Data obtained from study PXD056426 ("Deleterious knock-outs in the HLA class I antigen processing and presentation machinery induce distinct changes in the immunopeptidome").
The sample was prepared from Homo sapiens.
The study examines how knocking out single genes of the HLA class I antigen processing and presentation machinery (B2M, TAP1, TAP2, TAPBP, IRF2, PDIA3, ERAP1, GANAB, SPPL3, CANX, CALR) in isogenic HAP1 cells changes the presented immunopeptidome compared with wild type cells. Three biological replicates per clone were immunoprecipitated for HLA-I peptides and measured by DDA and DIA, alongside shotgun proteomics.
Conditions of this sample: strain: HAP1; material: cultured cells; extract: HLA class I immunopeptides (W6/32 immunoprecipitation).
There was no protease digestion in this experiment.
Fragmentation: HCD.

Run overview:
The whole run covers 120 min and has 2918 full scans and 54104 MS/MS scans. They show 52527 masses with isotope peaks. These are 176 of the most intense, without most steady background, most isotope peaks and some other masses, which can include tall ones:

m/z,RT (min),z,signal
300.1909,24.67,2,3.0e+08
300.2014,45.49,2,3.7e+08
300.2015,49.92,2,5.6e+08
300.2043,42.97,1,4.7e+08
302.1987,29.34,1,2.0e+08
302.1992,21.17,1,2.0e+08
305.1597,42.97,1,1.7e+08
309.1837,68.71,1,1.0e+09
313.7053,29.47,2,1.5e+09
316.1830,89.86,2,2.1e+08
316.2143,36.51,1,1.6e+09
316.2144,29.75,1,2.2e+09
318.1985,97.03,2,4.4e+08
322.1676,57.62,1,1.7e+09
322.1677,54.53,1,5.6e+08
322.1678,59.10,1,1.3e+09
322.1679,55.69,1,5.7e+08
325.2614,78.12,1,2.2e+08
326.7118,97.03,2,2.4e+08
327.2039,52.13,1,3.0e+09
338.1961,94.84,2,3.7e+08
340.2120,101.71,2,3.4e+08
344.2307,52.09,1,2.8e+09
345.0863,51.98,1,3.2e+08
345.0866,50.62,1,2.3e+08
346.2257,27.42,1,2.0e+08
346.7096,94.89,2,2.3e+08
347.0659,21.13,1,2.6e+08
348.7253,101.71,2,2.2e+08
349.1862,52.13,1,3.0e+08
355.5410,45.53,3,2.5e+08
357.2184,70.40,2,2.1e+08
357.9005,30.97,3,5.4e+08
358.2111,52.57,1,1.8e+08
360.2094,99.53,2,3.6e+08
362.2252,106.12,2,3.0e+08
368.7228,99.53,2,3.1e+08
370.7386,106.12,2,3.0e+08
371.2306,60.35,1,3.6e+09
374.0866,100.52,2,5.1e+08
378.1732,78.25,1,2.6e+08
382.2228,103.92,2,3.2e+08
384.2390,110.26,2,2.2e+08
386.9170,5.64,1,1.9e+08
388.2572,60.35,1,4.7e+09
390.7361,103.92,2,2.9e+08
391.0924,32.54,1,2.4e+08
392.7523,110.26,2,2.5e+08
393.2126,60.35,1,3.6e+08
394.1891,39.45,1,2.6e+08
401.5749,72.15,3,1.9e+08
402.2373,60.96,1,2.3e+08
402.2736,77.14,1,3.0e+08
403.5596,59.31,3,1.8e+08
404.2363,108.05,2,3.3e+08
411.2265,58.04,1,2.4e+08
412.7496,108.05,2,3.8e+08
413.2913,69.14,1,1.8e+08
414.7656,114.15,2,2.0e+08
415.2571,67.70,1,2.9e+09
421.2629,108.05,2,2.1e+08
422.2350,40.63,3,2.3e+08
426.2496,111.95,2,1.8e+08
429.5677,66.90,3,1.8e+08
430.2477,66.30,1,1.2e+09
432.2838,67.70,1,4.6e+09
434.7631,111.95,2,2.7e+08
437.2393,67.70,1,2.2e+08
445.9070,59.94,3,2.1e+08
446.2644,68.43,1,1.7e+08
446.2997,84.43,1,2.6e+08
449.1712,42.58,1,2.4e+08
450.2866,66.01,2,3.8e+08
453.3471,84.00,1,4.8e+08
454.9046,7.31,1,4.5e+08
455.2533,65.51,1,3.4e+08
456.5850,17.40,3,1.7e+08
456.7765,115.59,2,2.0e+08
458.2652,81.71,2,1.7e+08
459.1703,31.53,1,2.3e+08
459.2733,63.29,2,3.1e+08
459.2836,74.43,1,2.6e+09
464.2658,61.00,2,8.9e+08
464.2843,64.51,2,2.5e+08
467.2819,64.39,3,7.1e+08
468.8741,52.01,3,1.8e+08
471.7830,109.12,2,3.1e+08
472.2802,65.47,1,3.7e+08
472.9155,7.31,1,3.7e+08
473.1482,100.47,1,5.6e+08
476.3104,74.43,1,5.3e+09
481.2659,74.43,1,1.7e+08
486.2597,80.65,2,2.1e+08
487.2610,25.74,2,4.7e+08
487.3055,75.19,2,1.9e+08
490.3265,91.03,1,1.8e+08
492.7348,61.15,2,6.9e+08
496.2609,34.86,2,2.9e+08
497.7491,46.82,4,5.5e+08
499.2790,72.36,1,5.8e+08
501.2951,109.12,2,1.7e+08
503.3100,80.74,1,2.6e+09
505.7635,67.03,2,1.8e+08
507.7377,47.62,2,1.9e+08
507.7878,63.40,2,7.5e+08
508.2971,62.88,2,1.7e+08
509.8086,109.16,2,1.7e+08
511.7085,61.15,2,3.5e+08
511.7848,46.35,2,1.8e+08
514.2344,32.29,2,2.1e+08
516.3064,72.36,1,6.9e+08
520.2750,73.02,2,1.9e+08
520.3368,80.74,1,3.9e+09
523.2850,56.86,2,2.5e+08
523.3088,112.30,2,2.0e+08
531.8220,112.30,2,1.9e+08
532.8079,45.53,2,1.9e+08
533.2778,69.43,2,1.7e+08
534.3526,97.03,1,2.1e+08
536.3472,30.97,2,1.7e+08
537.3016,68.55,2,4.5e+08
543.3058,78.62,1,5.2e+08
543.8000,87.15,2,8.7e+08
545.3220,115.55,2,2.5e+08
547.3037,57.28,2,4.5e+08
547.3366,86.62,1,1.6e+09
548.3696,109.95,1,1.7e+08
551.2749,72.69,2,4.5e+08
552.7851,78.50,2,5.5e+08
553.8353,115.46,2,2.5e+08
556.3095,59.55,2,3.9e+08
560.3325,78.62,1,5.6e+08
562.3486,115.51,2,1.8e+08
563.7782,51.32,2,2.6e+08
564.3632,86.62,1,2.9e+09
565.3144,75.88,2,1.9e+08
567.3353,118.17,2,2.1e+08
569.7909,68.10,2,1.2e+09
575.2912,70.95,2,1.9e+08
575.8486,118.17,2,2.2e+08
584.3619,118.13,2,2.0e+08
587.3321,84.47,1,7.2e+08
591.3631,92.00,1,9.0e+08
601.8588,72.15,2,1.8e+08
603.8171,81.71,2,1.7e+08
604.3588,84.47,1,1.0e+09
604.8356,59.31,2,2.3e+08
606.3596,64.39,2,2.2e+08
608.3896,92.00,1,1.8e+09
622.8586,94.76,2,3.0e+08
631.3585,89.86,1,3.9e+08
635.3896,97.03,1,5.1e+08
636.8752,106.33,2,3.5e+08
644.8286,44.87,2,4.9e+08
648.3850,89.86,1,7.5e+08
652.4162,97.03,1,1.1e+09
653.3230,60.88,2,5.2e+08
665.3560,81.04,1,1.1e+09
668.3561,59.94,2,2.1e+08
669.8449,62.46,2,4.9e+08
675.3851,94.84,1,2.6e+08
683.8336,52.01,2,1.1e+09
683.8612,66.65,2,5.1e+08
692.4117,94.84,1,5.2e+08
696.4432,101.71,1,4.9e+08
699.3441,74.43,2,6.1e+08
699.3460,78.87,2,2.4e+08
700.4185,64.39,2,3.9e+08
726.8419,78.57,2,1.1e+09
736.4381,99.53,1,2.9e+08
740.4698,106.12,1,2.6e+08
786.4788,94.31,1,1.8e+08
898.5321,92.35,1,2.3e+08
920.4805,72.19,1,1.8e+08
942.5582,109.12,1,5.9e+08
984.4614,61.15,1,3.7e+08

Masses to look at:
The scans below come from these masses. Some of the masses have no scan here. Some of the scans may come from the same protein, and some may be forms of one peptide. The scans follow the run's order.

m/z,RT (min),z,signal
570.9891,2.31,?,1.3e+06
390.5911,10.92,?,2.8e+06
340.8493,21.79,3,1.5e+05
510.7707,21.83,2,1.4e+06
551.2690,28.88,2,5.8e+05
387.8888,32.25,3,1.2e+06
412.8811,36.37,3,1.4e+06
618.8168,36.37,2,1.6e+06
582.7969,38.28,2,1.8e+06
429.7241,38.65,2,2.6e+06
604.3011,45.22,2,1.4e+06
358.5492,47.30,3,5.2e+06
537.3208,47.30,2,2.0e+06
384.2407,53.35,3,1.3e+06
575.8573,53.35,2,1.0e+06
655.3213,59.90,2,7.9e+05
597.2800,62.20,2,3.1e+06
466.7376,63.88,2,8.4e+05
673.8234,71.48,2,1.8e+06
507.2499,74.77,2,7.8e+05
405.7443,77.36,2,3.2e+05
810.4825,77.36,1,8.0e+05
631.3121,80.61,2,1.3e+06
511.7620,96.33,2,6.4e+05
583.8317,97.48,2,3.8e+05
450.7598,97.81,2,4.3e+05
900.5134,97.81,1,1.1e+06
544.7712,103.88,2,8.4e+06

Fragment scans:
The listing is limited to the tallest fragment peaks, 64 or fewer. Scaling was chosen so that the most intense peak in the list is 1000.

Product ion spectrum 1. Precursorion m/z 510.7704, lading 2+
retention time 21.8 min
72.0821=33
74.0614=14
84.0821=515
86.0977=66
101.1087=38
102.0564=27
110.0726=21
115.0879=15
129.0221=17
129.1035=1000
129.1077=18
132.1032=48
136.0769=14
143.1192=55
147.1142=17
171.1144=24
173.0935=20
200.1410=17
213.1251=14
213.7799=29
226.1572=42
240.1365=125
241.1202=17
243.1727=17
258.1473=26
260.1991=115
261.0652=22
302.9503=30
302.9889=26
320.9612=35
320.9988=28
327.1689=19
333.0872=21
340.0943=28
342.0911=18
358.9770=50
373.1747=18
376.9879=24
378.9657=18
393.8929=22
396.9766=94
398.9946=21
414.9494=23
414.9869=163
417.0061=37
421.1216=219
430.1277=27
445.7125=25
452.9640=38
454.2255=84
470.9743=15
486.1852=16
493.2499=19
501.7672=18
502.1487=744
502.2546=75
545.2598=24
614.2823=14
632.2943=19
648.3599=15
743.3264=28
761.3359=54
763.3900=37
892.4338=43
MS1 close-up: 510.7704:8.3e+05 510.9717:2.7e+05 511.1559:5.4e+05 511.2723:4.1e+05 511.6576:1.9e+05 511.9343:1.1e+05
Assignments: 132.1032 y1, 260.1991 y2, 648.3599 y6, 763.3900 y7, 892.4338 y8, 258.1473 b2, 373.1747 b3, 545.2598 b5, 632.2943 b6, 761.3359 b7, 243.1727 y2-NH3, 240.1365 b2-H2O, 241.1202 b2-NH3, 614.2823 b6-H2O, 743.3264 b7-H2O, 101.1087 a1, 501.7672 p-H2O++, 502.2546 p-NH3++, 74.0614 immonium T, 84.0821 immonium K-NH3, 86.0977 immonium L/I, 102.0564 immonium E
Best hit: KEDTASEKL - 99%
From: EEIG family member 2 (EEIG2, Q5T8I3)

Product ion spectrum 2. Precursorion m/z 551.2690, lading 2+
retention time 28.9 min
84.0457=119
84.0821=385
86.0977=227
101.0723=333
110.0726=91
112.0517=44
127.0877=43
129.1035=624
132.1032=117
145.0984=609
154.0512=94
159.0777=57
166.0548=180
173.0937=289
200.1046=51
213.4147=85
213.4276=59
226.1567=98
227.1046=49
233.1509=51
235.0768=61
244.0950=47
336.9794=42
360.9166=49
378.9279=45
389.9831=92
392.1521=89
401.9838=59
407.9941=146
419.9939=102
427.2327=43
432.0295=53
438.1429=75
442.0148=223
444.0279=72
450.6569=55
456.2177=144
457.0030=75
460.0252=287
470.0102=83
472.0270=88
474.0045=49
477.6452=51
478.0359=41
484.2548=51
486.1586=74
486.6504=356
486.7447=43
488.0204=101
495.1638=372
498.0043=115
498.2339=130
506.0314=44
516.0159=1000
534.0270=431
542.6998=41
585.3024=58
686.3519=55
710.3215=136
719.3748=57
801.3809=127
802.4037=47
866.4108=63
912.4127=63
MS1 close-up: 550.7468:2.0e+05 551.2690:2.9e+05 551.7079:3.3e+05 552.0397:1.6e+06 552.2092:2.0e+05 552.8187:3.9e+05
Assignments: 132.1032 y1, 427.2327 y4, 484.2548 y5, 585.3024 y6, 686.3519 y7, 801.3809 y8, 173.0937 b2, 912.4127 y9-NH3, 456.2177 y9-H2O++, 145.0984 a2, 84.0457 immonium Q-NH3, 86.0977 immonium L/I, 101.0723 immonium Q, 110.0726 immonium H
Best hit: TAQDTTGHSAL - 99%
From: Ankycorbin (RAI14, Q9P0K7)

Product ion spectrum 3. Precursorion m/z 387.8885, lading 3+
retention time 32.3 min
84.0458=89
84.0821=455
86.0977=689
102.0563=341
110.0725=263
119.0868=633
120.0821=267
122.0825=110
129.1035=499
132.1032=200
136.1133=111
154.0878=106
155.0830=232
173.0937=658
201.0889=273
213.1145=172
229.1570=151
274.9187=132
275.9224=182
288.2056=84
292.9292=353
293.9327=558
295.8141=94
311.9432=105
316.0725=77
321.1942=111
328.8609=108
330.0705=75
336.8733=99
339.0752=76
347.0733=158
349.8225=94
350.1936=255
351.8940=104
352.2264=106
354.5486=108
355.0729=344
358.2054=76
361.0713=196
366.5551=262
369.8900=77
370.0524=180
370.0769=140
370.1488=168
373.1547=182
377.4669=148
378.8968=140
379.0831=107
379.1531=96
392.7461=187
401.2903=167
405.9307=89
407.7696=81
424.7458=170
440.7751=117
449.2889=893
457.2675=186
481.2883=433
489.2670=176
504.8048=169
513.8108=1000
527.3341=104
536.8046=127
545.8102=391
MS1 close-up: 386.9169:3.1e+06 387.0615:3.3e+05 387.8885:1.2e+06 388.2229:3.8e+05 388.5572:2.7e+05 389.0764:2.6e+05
Assignments: 132.1032 y1, 288.2056 y2, 401.2903 y3, 407.7696 y6++, 481.2883 y7++, 321.1942 y7+++, 545.8102 y8++, 201.0889 b2, 449.2889 y7-CH4SO++, 513.8108 y8-CH4SO++, 536.8046 y8-H2O++, 173.0937 a2, 366.5551 p-CH4SO+++, 527.3341 int(REKL), 84.0458 immonium E-H2O, 84.0821 immonium K-NH3, 86.0977 immonium L/I, 102.0563 immonium E
Best hit: AEM[Oxidation]REKLRL - 98%
From: Protein FAM193A (FAM193A, P78312)

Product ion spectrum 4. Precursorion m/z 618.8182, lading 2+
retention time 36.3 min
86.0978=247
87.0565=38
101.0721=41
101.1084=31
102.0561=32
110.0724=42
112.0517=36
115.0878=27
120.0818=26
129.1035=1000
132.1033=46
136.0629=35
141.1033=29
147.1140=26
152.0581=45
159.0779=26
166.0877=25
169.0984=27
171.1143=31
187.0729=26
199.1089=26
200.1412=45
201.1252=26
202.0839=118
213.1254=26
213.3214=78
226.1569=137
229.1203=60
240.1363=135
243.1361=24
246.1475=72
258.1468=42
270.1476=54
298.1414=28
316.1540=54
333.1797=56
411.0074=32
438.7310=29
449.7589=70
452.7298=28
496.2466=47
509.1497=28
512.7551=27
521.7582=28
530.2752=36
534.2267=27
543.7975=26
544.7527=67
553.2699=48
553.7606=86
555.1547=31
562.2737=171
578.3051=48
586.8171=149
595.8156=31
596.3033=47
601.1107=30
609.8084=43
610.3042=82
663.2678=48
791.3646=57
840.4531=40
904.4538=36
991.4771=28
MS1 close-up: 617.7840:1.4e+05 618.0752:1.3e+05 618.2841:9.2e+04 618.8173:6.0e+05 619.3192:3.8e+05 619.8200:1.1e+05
Assignments: 132.1033 y1, 246.1475 y2, 333.1797 y3, 258.1468 b2, 534.2267 b4, 663.2678 b5, 791.3646 b6, 904.4538 b7, 452.7298 b7++, 991.4771 b8, 496.2466 b8++, 553.2699 b9++, 229.1203 y2-NH3, 316.1540 y3-NH3, 240.1363 b2-H2O, 840.4531 b7-CH4SO, 544.7527 b9-NH3++, 101.1084 a1, 586.8171 p-CH4SO++, 609.8084 p-H2O++, 610.3042 p-NH3++, 86.0978 immonium L/I, 87.0565 immonium N, 102.0561 immonium E
Best hit: KEM[Oxidation]EEKISNL - 99%
From: Ankycorbin (RAI14, Q9P0K7)

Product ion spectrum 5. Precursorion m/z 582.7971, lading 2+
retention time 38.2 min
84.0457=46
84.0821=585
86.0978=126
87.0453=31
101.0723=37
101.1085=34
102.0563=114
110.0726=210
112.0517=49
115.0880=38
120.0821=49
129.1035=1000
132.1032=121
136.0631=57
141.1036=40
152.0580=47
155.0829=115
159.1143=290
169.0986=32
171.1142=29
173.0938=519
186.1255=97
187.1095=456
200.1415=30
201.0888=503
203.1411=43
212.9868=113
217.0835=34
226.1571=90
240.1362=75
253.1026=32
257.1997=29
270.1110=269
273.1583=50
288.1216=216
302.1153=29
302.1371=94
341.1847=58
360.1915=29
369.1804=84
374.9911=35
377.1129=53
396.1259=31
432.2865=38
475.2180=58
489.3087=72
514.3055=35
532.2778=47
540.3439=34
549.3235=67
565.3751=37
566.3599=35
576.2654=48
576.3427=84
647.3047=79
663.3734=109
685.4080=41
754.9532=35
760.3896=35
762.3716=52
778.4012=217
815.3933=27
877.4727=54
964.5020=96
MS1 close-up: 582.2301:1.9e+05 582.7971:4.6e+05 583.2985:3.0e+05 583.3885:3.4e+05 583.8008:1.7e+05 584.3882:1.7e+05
Assignments: 132.1032 y1, 203.1411 y2, 432.2865 y4, 489.3087 y5, 576.3427 y6, 663.3734 y7, 778.4012 y8, 877.4727 y9, 964.5020 y10, 201.0888 b2, 288.1216 b3, 760.3896 y8-H2O, 270.1110 b3-H2O, 369.1804 b4-H2O, 173.0938 a2, 273.1583 int(SGK), 302.1371 int(SVD), 360.1915 int(SSGK), 84.0457 immonium E-H2O, 84.0821 immonium K-NH3, 86.0978 immonium L/I, 101.1085 immonium K, 102.0563 immonium E
Best hit: AESVDSSGKTAL - 99%
From: Ankycorbin (RAI14, Q9P0K7)

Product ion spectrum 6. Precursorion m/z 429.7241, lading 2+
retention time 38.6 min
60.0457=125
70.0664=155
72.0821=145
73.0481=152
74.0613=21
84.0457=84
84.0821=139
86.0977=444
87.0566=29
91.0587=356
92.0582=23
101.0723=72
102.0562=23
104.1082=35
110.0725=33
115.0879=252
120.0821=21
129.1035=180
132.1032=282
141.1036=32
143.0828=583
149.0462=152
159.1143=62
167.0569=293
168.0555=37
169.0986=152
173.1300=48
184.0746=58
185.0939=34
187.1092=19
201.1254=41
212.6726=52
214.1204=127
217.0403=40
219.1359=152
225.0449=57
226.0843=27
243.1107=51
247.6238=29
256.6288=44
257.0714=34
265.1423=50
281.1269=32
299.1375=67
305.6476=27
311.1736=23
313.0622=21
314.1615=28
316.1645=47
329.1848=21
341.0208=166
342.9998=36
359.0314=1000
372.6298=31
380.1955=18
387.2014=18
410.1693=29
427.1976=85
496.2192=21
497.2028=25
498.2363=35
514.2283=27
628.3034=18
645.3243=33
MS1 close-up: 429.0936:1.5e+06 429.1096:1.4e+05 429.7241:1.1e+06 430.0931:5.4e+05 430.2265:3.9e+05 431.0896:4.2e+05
Assignments: 132.1032 y1, 219.1359 y2, 645.3243 y6, 143.0828 b2, 214.1204 b3, 311.1736 b4, 201.1254 y2-H2O, 329.1848 y3-H2O, 628.3034 y6-NH3, 380.1955 b5-H2O, 115.0879 a2, 281.1269 int(PSN-H2O), 299.1375 int(PSN), 427.1976 int(PSNQ), 514.2283 int(PSNQS), 60.0457 immonium S, 70.0664 immonium P, 84.0457 immonium Q-NH3, 86.0977 immonium L/I, 87.0566 immonium N, 101.0723 immonium Q
Best hit: AAAPSNQSL - 99%
From: TOM1-like protein 1 (TOM1L1, O75674)

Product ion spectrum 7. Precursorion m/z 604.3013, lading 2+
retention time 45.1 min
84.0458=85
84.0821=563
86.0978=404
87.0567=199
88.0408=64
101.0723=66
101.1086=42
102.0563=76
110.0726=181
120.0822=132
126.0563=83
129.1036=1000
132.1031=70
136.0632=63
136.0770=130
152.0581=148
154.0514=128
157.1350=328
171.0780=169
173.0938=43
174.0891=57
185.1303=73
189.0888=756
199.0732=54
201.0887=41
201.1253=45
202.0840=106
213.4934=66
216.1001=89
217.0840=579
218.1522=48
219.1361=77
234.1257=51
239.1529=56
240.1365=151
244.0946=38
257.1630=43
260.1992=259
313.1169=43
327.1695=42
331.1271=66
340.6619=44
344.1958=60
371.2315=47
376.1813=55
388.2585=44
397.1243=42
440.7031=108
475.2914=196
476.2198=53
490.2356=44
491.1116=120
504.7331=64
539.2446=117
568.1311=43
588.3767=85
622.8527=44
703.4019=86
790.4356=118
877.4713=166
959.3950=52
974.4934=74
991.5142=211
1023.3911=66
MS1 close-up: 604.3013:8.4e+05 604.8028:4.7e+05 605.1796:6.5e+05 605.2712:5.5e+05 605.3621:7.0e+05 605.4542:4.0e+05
Assignments: 132.1031 y1, 260.1992 y2, 388.2585 y3, 475.2914 y4, 588.3767 y5, 703.4019 y6, 790.4356 y7, 877.4713 y8, 991.5142 y9, 217.0840 b2, 331.1271 b3, 371.2315 y3-NH3, 974.4934 y9-NH3, 199.0732 b2-H2O, 313.1169 b3-H2O, 189.0888 a2, 344.1958 int(SQK), 84.0458 immonium E-H2O, 84.0821 immonium K-NH3, 86.0978 immonium L/I, 87.0567 immonium N, 88.0408 immonium D, 101.0723 immonium Q, 101.1086 immonium K, 102.0563 immonium E
Best hit: SENSSDLSQKL - 99%
From: Ankycorbin (RAI14, Q9P0K7)

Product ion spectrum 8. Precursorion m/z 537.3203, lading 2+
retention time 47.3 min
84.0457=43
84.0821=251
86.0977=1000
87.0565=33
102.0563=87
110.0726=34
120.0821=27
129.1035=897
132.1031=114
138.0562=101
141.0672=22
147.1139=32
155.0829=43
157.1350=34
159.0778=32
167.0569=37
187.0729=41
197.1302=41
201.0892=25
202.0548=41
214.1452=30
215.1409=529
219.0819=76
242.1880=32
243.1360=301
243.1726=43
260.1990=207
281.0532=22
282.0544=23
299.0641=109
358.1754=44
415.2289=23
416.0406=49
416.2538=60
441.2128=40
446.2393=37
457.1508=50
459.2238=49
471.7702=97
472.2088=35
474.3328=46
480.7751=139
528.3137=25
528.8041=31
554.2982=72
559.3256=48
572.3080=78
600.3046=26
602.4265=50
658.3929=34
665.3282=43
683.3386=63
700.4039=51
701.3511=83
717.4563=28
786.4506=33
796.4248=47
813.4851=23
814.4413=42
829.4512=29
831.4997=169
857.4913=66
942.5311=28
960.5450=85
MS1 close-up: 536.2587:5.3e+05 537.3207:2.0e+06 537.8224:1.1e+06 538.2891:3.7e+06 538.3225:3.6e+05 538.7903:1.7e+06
Assignments: 132.1031 y1, 260.1990 y2, 474.3328 y4, 602.4265 y5, 717.4563 y6, 831.4997 y7, 416.2538 y7++, 960.5450 y8, 480.7751 y8++, 243.1360 b2, 472.2088 b4, 600.3046 b5, 701.3511 b6, 814.4413 b7, 942.5311 b8, 471.7702 b8++, 242.1880 y2-H2O, 243.1726 y2-NH3, 813.4851 y7-H2O, 683.3386 b6-H2O, 796.4248 b7-H2O, 215.1409 a2, 572.3080 a5, 528.3137 p-H2O++, 528.8041 p-NH3++, 358.1754 int(NDK), 459.2238 int(NDKT), 84.0457 immonium E-H2O, 84.0821 immonium K-NH3, 86.0977 immonium L/I, 87.0565 immonium N, 102.0563 immonium E
Best hit: LENDKTIKL - 99%
From: WD repeat-containing protein 5B (WDR5B, Q86VZ2) (or a close relative)
Further peaks fit a co-eluting peptide: AM[Oxidation]AQVIGDRV (2+), giving 219.0819 b2, 446.2393 y4, 559.3256 y5, 658.3929 y6, 786.4506 y7, 857.4913 y8

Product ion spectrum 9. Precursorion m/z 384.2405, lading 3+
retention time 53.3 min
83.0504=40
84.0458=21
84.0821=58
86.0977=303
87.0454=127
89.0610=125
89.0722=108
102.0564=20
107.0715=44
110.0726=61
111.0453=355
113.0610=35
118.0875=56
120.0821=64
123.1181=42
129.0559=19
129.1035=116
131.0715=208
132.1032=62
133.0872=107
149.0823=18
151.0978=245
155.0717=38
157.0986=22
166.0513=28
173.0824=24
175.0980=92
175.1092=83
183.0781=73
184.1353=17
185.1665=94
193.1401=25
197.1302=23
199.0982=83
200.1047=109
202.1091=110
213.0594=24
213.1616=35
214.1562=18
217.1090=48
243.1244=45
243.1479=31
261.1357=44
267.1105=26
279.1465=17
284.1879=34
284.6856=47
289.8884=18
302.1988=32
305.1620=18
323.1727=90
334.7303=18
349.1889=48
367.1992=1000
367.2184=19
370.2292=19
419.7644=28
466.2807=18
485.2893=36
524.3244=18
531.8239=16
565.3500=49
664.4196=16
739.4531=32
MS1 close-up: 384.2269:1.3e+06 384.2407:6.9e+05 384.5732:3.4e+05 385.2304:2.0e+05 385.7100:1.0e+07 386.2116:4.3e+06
Assignments: 118.0875 y1, 175.1092 y2, 524.3244 y5, 739.4531 y7, 370.2292 y7++, 419.7644 y8++, 200.1047 b2, 157.0986 y2-H2O, 531.8239 y10-NH3++, 183.0781 b2-NH3, 84.0458 immonium Q-NH3, 84.0821 immonium K-NH3, 86.0977 immonium L/I, 110.0726 immonium H
Best hit: AQIVSKHLVGV - 99%
From: Translation initiation factor eIF2B subunit gamma (EIF2B3, Q9NR50)

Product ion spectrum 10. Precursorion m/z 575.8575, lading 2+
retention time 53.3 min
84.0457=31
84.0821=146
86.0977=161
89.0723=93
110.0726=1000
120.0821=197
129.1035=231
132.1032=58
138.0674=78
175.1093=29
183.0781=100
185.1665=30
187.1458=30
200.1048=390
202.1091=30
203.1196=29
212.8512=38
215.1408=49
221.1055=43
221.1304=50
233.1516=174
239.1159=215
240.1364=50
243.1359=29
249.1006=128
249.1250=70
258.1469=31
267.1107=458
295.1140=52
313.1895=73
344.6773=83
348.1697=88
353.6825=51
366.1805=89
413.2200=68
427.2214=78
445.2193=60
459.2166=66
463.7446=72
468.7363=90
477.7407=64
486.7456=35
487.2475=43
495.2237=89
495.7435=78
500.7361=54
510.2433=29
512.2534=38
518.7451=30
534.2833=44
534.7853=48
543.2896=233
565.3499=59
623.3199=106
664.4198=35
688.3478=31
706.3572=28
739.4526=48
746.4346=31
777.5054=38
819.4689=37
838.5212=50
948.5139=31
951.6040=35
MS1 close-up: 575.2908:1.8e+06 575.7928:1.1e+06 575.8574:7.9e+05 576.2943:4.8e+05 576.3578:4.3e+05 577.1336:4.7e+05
The same neutral mass as scan 9, at another charge and at about the same time. Shared peaks include that scan's b2, y2 and y7.
Assignments: 175.1093 y2, 739.4526 y7, 838.5212 y8, 951.6040 y9, 200.1048 b2, 313.1895 b3, 183.0781 b2-NH3, 746.4346 b7-H2O, 84.0457 immonium Q-NH3, 84.0821 immonium K-NH3, 86.0977 immonium L/I, 110.0726 immonium H
Best hit: AQIVSKHLVGV - 90%
From: Translation initiation factor eIF2B subunit gamma (EIF2B3, Q9NR50)

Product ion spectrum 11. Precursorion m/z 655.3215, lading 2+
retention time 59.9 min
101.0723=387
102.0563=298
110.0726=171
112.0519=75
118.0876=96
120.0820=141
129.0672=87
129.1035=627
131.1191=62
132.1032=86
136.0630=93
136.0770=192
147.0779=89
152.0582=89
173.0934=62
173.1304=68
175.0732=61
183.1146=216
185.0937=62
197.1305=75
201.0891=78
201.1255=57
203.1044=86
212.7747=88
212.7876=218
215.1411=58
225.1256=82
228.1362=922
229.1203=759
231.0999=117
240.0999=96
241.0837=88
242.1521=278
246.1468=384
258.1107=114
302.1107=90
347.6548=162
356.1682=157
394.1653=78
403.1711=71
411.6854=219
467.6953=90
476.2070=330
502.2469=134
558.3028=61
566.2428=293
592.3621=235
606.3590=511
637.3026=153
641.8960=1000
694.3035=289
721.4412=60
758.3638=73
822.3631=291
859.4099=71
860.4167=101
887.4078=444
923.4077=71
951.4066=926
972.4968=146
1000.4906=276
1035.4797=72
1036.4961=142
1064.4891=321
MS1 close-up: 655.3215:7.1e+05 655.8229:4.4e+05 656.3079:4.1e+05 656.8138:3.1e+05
Assignments: 118.0876 y1, 246.1468 y2, 566.2428 b4, 694.3035 b5, 347.6548 b5++, 822.3631 b6, 411.6854 b6++, 951.4066 b7, 476.2070 b7++, 1064.4891 b8, 228.1362 y2-H2O, 229.1203 y2-NH3, 502.2469 b4-CH4SO, 758.3638 b6-CH4SO, 403.1711 b6-NH3++, 887.4078 b7-CH4SO, 467.6953 b7-NH3++, 1000.4906 b8-CH4SO, 923.4077 a7, 1036.4961 a8, 101.0723 immonium Q, 102.0563 immonium E, 120.0820 immonium F
Best hit: RM[Oxidation]FDQQEIQV - 99%
From: Ubiquitin-protein ligase E3C (UBE3C, Q15386)

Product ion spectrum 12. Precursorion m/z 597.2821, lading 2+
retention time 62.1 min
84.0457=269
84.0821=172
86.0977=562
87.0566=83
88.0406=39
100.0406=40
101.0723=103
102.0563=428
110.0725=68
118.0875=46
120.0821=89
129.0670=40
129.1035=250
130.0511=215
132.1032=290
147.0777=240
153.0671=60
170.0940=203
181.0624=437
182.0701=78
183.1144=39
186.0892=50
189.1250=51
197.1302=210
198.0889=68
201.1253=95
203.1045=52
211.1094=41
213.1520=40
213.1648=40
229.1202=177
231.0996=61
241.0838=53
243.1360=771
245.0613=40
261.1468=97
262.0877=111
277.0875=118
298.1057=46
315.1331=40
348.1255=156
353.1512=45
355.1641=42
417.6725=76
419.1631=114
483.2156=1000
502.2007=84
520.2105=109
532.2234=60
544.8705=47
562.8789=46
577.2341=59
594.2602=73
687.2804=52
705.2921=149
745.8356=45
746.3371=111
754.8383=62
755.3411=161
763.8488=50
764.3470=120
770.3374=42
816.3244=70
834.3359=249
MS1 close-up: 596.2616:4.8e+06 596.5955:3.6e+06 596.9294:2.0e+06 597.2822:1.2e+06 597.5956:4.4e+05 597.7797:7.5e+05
Assignments: 132.1032 y1, 261.1468 y2, 277.0875 b2, 348.1255 b3, 419.1631 b4, 520.2105 b5, 577.2341 b6, 705.2921 b7, 834.3359 b8, 243.1360 y2-H2O, 355.1641 b4-CH4SO, 502.2007 b5-H2O, 687.2804 b7-H2O, 770.3374 b8-CH4SO, 816.3244 b8-H2O, 315.1331 int(GQE), 84.0457 immonium E-H2O, 86.0977 immonium L/I, 101.0723 immonium Q, 102.0563 immonium E
Best hit: M[Oxidation]EAATGQEVEL - 90%
From: 26S proteasome non-ATPase regulatory subunit 11 (PSMD11, O00231)

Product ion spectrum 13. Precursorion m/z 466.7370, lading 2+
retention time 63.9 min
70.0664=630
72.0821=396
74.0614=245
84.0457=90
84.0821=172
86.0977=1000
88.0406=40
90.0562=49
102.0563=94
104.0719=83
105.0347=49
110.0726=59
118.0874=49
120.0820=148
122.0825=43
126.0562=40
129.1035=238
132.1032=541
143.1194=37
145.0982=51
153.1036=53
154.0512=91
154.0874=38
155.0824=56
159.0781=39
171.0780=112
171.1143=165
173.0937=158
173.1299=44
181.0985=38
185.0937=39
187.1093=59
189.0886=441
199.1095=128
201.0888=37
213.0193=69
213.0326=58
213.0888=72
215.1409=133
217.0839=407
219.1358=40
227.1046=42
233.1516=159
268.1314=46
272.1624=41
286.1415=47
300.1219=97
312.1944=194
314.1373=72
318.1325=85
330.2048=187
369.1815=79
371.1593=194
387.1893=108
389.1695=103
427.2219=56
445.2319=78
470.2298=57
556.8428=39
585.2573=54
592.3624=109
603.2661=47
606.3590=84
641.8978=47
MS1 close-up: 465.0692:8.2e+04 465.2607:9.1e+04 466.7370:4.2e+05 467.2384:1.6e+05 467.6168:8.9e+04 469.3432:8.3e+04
Assignments: 132.1032 y1, 233.1516 y2, 330.2048 y3, 445.2319 y4, 217.0839 b2, 318.1325 b3, 389.1695 b4, 603.2661 b6, 215.1409 y2-H2O, 312.1944 y3-H2O, 427.2219 y4-H2O, 300.1219 b3-H2O, 371.1593 b4-H2O, 470.2298 b5-H2O, 585.2573 b6-H2O, 189.0886 a2, 143.1194 int(AV-CO), 145.0982 int(TA-CO), 155.0824 int(TA-H2O), 171.1143 int(AV), 173.0937 int(TA), 181.0985 int(PT-H2O), 185.0937 int(DP-CO), 199.1095 int(PT), 213.0888 int(DP), 272.1624 int(TAV), 286.1415 int(AVD), 314.1373 int(DPT), 387.1893 int(TAVD), 70.0664 immonium P, 72.0821 immonium V, 74.0614 immonium T, 84.0457 immonium E-H2O, 86.0977 immonium L/I, 88.0406 immonium D, 102.0563 immonium E
Best hit: SETAVDPTL - 99%
From: Intermembrane lipid transfer protein VPS13A (VPS13A, Q96RL7)

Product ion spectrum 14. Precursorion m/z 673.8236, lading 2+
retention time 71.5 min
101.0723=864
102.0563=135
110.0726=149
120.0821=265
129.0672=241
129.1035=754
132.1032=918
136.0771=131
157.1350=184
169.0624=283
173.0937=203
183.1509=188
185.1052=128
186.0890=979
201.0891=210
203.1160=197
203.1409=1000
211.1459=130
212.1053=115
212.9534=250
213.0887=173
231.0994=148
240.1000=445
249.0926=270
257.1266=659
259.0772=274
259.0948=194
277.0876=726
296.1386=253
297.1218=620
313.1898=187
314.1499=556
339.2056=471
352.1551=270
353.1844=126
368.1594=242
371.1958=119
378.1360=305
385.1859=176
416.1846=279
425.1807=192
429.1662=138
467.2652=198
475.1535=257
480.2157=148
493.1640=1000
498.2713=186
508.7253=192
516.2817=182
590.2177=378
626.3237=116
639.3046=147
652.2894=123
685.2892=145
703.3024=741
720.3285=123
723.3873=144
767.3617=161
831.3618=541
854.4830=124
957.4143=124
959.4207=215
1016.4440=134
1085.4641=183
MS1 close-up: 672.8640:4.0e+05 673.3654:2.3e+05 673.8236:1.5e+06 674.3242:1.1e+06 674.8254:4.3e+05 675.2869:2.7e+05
Assignments: 132.1032 y1, 203.1409 y2, 516.2817 y5, 854.4830 y8, 277.0876 b2, 378.1360 b3, 493.1640 b4, 590.2177 b5, 703.3024 b6, 831.3618 b7, 959.4207 b8, 1016.4440 b9, 313.1898 y3-H2O, 371.1958 y4-NH3, 213.0887 b2-CH4SO, 259.0772 b2-H2O, 429.1662 b4-CH4SO, 475.1535 b4-H2O, 639.3046 b6-CH4SO, 685.2892 b6-H2O, 767.3617 b7-CH4SO, 249.0926 a2, 257.1266 int(GQA), 314.1499 int(QQG), 339.2056 int(PLQ), 385.1859 int(QGQA), 467.2652 int(PLQQ), 101.0723 immonium Q, 102.0563 immonium E
Best hit: M[Oxidation]ETDPLQQGQAL - 99%
From: Guanine nucleotide-binding protein-like 3-like protein (GNL3L, Q9NVN8)

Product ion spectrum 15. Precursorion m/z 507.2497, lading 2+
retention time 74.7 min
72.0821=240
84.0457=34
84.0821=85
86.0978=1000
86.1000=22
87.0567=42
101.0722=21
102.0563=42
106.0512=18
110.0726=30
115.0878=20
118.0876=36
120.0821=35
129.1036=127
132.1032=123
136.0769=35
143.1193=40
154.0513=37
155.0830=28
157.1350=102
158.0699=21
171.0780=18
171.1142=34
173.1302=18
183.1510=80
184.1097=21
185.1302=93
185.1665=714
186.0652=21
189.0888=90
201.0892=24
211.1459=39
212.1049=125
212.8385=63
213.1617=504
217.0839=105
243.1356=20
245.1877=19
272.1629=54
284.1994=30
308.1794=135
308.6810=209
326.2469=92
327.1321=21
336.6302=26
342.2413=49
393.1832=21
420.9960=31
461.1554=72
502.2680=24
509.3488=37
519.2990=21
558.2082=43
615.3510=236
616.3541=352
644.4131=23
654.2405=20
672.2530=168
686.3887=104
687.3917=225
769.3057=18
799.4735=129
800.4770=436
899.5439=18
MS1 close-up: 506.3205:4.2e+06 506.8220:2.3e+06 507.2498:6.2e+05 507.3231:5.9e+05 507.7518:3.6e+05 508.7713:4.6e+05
Assignments: 132.1032 y1, 245.1877 y2, 342.2413 y3, 217.0839 b2, 461.1554 b4, 558.2082 b5, 672.2530 b6, 769.3057 b7, 654.2405 b6-H2O, 189.0888 a2, 327.1321 int(DPN), 84.0457 immonium E-H2O, 86.0978 immonium L/I, 87.0567 immonium N, 102.0563 immonium E
Best hit: SEEDPNPLL - 85%; TDYYEPLL - 15%
From: Arrestin domain-containing protein 2 (ARRDC2, Q8TBH0)

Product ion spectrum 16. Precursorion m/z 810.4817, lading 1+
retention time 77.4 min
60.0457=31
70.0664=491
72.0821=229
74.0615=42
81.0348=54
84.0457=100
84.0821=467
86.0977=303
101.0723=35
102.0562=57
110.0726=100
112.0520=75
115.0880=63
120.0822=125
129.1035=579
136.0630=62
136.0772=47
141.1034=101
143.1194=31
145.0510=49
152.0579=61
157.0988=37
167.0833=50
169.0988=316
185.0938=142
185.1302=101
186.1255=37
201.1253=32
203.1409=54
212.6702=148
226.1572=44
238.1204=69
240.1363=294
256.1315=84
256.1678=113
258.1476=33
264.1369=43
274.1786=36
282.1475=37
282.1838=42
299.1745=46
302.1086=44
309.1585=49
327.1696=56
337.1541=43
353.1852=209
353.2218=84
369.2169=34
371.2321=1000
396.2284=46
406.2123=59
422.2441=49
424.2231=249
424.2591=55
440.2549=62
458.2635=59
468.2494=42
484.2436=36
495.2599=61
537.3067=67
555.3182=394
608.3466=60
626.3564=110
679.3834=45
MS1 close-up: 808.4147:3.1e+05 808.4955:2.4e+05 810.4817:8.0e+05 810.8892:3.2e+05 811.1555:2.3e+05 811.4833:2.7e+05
Assignments: 203.1409 y2, 274.1786 y3, 371.2321 y4, 458.2635 y5, 169.0988 b2, 240.1363 b3, 353.2218 b4, 440.2549 b5, 537.3067 b6, 608.3466 b7, 679.3834 b8, 185.1302 y2-H2O, 256.1678 y3-H2O, 422.2441 b5-H2O, 141.1034 a2, 238.1204 int(SPA-H2O), 256.1315 int(SPA), 327.1696 int(SPAA), 369.2169 int(ALSP), 60.0457 immonium S, 70.0664 immonium P, 86.0977 immonium L/I
Best hit: PAALSPAAL - 99%
From: Protein FAM193A (FAM193A, P78312)

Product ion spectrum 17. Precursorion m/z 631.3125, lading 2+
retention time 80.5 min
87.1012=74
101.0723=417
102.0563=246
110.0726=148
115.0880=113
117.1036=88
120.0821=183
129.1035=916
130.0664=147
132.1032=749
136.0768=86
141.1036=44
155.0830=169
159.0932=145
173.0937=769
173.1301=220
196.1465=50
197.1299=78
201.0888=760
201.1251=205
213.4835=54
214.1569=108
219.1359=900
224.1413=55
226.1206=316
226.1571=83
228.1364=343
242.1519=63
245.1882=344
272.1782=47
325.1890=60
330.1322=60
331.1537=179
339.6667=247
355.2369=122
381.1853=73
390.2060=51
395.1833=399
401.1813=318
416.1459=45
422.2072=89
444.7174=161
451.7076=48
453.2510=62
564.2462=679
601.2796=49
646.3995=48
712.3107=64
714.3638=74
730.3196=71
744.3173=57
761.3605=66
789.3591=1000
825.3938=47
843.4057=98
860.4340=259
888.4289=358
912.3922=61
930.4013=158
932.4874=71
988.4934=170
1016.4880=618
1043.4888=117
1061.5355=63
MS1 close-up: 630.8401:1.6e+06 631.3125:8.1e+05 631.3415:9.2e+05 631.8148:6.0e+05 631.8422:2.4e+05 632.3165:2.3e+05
Assignments: 132.1032 y1, 219.1359 y2, 646.3995 y5, 932.4874 y8, 1061.5355 y9, 201.0888 b2, 330.1322 b3, 744.3173 b7, 930.4013 b8, 1043.4888 b9, 201.1251 y2-H2O, 912.3922 b8-H2O, 173.0937 a2, 416.1459 int(EGND), 102.0563 immonium E, 159.0932 immonium W
Best hit: AEEGNDKWLSL - 99%
From: Intermembrane lipid transfer protein VPS13A (VPS13A, Q96RL7)

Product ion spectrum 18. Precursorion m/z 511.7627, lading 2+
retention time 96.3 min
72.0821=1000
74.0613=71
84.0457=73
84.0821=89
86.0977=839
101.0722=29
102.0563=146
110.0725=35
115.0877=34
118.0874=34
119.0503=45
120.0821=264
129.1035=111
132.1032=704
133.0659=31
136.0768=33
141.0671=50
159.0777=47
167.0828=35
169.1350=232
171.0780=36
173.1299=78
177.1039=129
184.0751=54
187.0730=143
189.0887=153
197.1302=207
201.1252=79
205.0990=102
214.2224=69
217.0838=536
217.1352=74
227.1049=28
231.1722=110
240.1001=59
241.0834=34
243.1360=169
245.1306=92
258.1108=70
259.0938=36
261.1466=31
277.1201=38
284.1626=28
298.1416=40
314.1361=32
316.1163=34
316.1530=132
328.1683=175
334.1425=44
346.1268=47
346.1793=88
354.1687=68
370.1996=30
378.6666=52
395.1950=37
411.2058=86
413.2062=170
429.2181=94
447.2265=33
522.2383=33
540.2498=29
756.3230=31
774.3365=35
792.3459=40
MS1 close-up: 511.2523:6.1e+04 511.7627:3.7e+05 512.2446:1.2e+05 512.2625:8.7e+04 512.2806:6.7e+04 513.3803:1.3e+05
Assignments: 132.1032 y1, 231.1722 y2, 217.0838 b2, 346.1268 b3, 792.3459 b7, 774.3365 b7-H2O, 189.0887 a2, 173.1299 int(TV-CO), 201.1252 int(TV), 217.1352 int(PF-CO), 227.1049 int(EP), 241.0834 int(EE-H2O), 245.1306 int(PF), 259.0938 int(EE), 328.1683 int(PFT-H2O), 346.1793 int(PFT), 447.2265 int(PFTT), 72.0821 immonium V, 74.0613 immonium T, 84.0457 immonium E-H2O, 86.0977 immonium L/I, 102.0563 immonium E, 120.0821 immonium F
Best hit: SEEPFTTVL - 80%; something else - 20%
From: Death domain-associated protein 6 (DAXX, Q9UER7), if the peptide is right

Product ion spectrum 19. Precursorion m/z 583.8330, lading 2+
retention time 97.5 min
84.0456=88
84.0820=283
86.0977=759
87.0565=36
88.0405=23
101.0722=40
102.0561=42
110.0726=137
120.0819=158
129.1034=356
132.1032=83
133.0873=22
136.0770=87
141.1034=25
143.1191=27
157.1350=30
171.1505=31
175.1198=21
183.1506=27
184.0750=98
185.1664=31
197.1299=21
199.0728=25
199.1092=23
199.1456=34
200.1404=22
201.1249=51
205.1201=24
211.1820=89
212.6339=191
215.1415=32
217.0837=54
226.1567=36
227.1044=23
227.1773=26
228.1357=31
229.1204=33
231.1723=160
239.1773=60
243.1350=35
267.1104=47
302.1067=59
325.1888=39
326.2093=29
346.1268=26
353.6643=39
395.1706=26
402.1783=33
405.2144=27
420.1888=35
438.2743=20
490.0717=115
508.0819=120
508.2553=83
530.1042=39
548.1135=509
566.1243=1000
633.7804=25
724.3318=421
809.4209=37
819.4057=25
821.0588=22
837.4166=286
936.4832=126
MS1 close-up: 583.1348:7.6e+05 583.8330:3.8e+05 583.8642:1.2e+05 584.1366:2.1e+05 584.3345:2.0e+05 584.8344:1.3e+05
Assignments: 132.1032 y1, 231.1723 y2, 267.1104 b2, 395.1706 b4, 508.2553 b5, 724.3318 b7, 837.4166 b8, 936.4832 b9, 353.6643 b7-H2O++, 819.4057 b8-H2O, 809.4209 a8, 84.0456 immonium E-H2O, 86.0977 immonium L/I, 88.0405 immonium D, 102.0561 immonium E, 110.0726 immonium H
Best hit: HEAGITDIVVL - 99%
From: Guanosine-3',5'-bis(diphosphate) 3'-pyrophosphohydrolase MESH1 (HDDC3, Q8N4P3)

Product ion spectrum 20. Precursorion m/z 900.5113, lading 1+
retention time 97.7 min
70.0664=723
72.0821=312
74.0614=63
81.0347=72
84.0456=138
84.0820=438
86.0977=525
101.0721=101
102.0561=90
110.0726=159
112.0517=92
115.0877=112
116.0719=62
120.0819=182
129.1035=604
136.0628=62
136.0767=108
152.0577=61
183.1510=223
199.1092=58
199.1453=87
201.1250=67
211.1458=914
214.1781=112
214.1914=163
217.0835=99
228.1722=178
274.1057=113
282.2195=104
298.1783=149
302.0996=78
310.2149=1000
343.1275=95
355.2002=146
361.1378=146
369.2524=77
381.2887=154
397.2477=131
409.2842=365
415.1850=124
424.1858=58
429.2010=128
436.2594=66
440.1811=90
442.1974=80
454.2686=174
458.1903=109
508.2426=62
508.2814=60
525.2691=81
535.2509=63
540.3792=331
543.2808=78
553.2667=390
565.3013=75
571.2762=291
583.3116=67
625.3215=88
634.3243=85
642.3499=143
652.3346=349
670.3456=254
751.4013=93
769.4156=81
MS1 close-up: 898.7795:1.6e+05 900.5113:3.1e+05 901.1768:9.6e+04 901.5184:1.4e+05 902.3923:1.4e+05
Assignments: 540.3792 y5, 217.0835 b2, 274.1057 b3, 361.1378 b4, 458.1903 b5, 571.2762 b6, 670.3456 b7, 769.4156 b8, 343.1275 b4-H2O, 440.1811 b5-H2O, 553.2667 b6-H2O, 652.3346 b7-H2O, 751.4013 b8-H2O, 543.2808 a6, 642.3499 a7, 298.1783 int(SPL), 310.2149 int(PLV), 355.2002 int(GSPL), 397.2477 int(SPLV), 409.2842 int(PLVV), 70.0664 immonium P, 72.0821 immonium V, 84.0456 immonium E-H2O, 86.0977 immonium L/I, 102.0561 immonium E
Best hit: SEGSPLVVL - 99%
From: Hepatocyte growth factor receptor (MET, P08581)

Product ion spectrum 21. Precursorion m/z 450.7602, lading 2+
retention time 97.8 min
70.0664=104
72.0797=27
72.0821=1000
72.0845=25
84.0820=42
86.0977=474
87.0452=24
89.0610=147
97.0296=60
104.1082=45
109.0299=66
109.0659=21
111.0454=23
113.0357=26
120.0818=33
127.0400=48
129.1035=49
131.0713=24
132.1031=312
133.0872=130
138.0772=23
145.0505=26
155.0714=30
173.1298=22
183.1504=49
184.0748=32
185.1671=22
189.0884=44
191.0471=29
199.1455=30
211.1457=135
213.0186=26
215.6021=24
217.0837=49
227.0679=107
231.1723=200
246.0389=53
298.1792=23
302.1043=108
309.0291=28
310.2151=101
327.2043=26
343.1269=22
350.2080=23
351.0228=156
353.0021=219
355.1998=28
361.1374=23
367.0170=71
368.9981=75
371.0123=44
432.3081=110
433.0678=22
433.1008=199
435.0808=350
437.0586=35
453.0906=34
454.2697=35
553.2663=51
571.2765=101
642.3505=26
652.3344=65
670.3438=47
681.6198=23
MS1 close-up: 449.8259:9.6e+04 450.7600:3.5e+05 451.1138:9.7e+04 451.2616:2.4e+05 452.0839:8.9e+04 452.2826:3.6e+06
Same neutral mass as scan 20, in a different charge state and at about the same time. Recurring here: that scan's b2, b4, b6 and b7.
Assignments: 132.1031 y1, 231.1723 y2, 217.0837 b2, 361.1374 b4, 571.2765 b6, 670.3438 b7, 343.1269 b4-H2O, 553.2663 b6-H2O, 652.3344 b7-H2O, 189.0884 a2, 642.3505 a7, 298.1792 int(SPL), 310.2151 int(PLV), 355.1998 int(GSPL), 70.0664 immonium P, 72.0797 immonium V, 86.0977 immonium L/I
Best hit: SEGSPLVVL - 99%
From: Hepatocyte growth factor receptor (MET, P08581)

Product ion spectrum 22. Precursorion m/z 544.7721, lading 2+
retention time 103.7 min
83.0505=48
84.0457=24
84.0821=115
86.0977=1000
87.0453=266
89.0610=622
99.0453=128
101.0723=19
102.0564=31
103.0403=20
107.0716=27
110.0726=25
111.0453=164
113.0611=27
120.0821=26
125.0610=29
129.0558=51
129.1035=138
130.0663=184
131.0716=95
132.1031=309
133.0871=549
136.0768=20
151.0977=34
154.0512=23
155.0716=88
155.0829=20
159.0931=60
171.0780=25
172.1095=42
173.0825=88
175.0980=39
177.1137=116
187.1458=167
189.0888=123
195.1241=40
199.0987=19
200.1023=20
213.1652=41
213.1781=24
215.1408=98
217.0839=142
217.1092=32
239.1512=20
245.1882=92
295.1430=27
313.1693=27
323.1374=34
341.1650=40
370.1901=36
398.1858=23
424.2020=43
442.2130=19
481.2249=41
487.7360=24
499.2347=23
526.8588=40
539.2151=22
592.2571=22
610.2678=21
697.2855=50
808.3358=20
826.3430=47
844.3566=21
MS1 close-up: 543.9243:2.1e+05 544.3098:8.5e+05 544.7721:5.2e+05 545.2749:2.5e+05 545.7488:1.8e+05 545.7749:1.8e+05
Assignments: 132.1031 y1, 245.1882 y2, 217.0839 b2, 844.3566 b8, 539.2151 b6-H2O, 826.3430 b8-H2O, 189.0888 a2, 341.1650 int(PGW), 398.1858 int(GPGW), 442.2130 int(PGWT), 84.0457 immonium E-H2O, 86.0977 immonium L/I, 102.0564 immonium E, 159.0931 immonium W
Best hit: SEEGPGWTIL - 90%
From: RRP15-like protein (RRP15, Q9Y3B9)

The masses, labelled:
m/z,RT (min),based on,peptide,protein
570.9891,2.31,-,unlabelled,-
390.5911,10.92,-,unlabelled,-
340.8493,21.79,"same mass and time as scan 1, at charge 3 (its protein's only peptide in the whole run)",KEDTASEKL,EEIG2 (rests on one peptide)
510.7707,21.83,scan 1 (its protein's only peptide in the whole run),KEDTASEKL,EEIG2 (rests on one peptide)
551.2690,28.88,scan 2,TAQDTTGHSAL,RAI14
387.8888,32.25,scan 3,AEM[Oxidation]REKLRL,FAM193A
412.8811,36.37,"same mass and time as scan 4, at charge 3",KEM[Oxidation]EEKISNL,RAI14
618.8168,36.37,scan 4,KEM[Oxidation]EEKISNL,RAI14
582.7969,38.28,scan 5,AESVDSSGKTAL,RAI14
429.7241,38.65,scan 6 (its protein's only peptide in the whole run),AAAPSNQSL,TOM1L1 (rests on one peptide)
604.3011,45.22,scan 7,SENSSDLSQKL,RAI14
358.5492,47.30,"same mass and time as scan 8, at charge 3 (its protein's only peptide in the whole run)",LENDKTIKL,WDR5B (or a close relative) (rests on one peptide)
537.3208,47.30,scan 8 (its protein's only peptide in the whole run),LENDKTIKL,WDR5B (or a close relative) (rests on one peptide)
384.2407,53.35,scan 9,AQIVSKHLVGV,EIF2B3
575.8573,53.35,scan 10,AQIVSKHLVGV,EIF2B3
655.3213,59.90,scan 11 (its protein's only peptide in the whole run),RM[Oxidation]FDQQEIQV,UBE3C (rests on one peptide)
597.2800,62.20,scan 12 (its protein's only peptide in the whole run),M[Oxidation]EAATGQEVEL,PSMD11 (rests on one peptide)
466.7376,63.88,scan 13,SETAVDPTL,VPS13A
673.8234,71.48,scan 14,M[Oxidation]ETDPLQQGQAL,GNL3L
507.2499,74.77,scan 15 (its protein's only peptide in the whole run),SEEDPNPLL,ARRDC2 (rests on one peptide)
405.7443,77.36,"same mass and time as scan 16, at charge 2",PAALSPAAL,FAM193A
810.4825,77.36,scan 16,PAALSPAAL,FAM193A
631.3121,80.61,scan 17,AEEGNDKWLSL,VPS13A
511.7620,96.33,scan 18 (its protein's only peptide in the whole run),SEEPFTTVL (uncertain),"DAXX, if the peptide is right (rests on one peptide)"
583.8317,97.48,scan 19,HEAGITDIVVL,HDDC3
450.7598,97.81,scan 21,SEGSPLVVL,MET
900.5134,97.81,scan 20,SEGSPLVVL,MET
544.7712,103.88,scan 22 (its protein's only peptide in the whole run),SEEGPGWTIL,RRP15 (rests on one peptide)

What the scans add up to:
- Scans 2, 4, 5 and 7: 4 peptides of Ankycorbin (RAI14, Q9P0K7). These scans cover residues 80-90, 112-123, 475-485 and 745-754 of its 980 residues.
- Scans 3 and 16: 2 peptides of Protein FAM193A (FAM193A, P78312). These scans cover residues 678-686 and 812-820 of its 1265 residues.
- Scans 13 and 17: 2 peptides of Intermembrane lipid transfer protein VPS13A (VPS13A, Q96RL7). These scans cover residues 473-481 and 2328-2338 of its 3174 residues.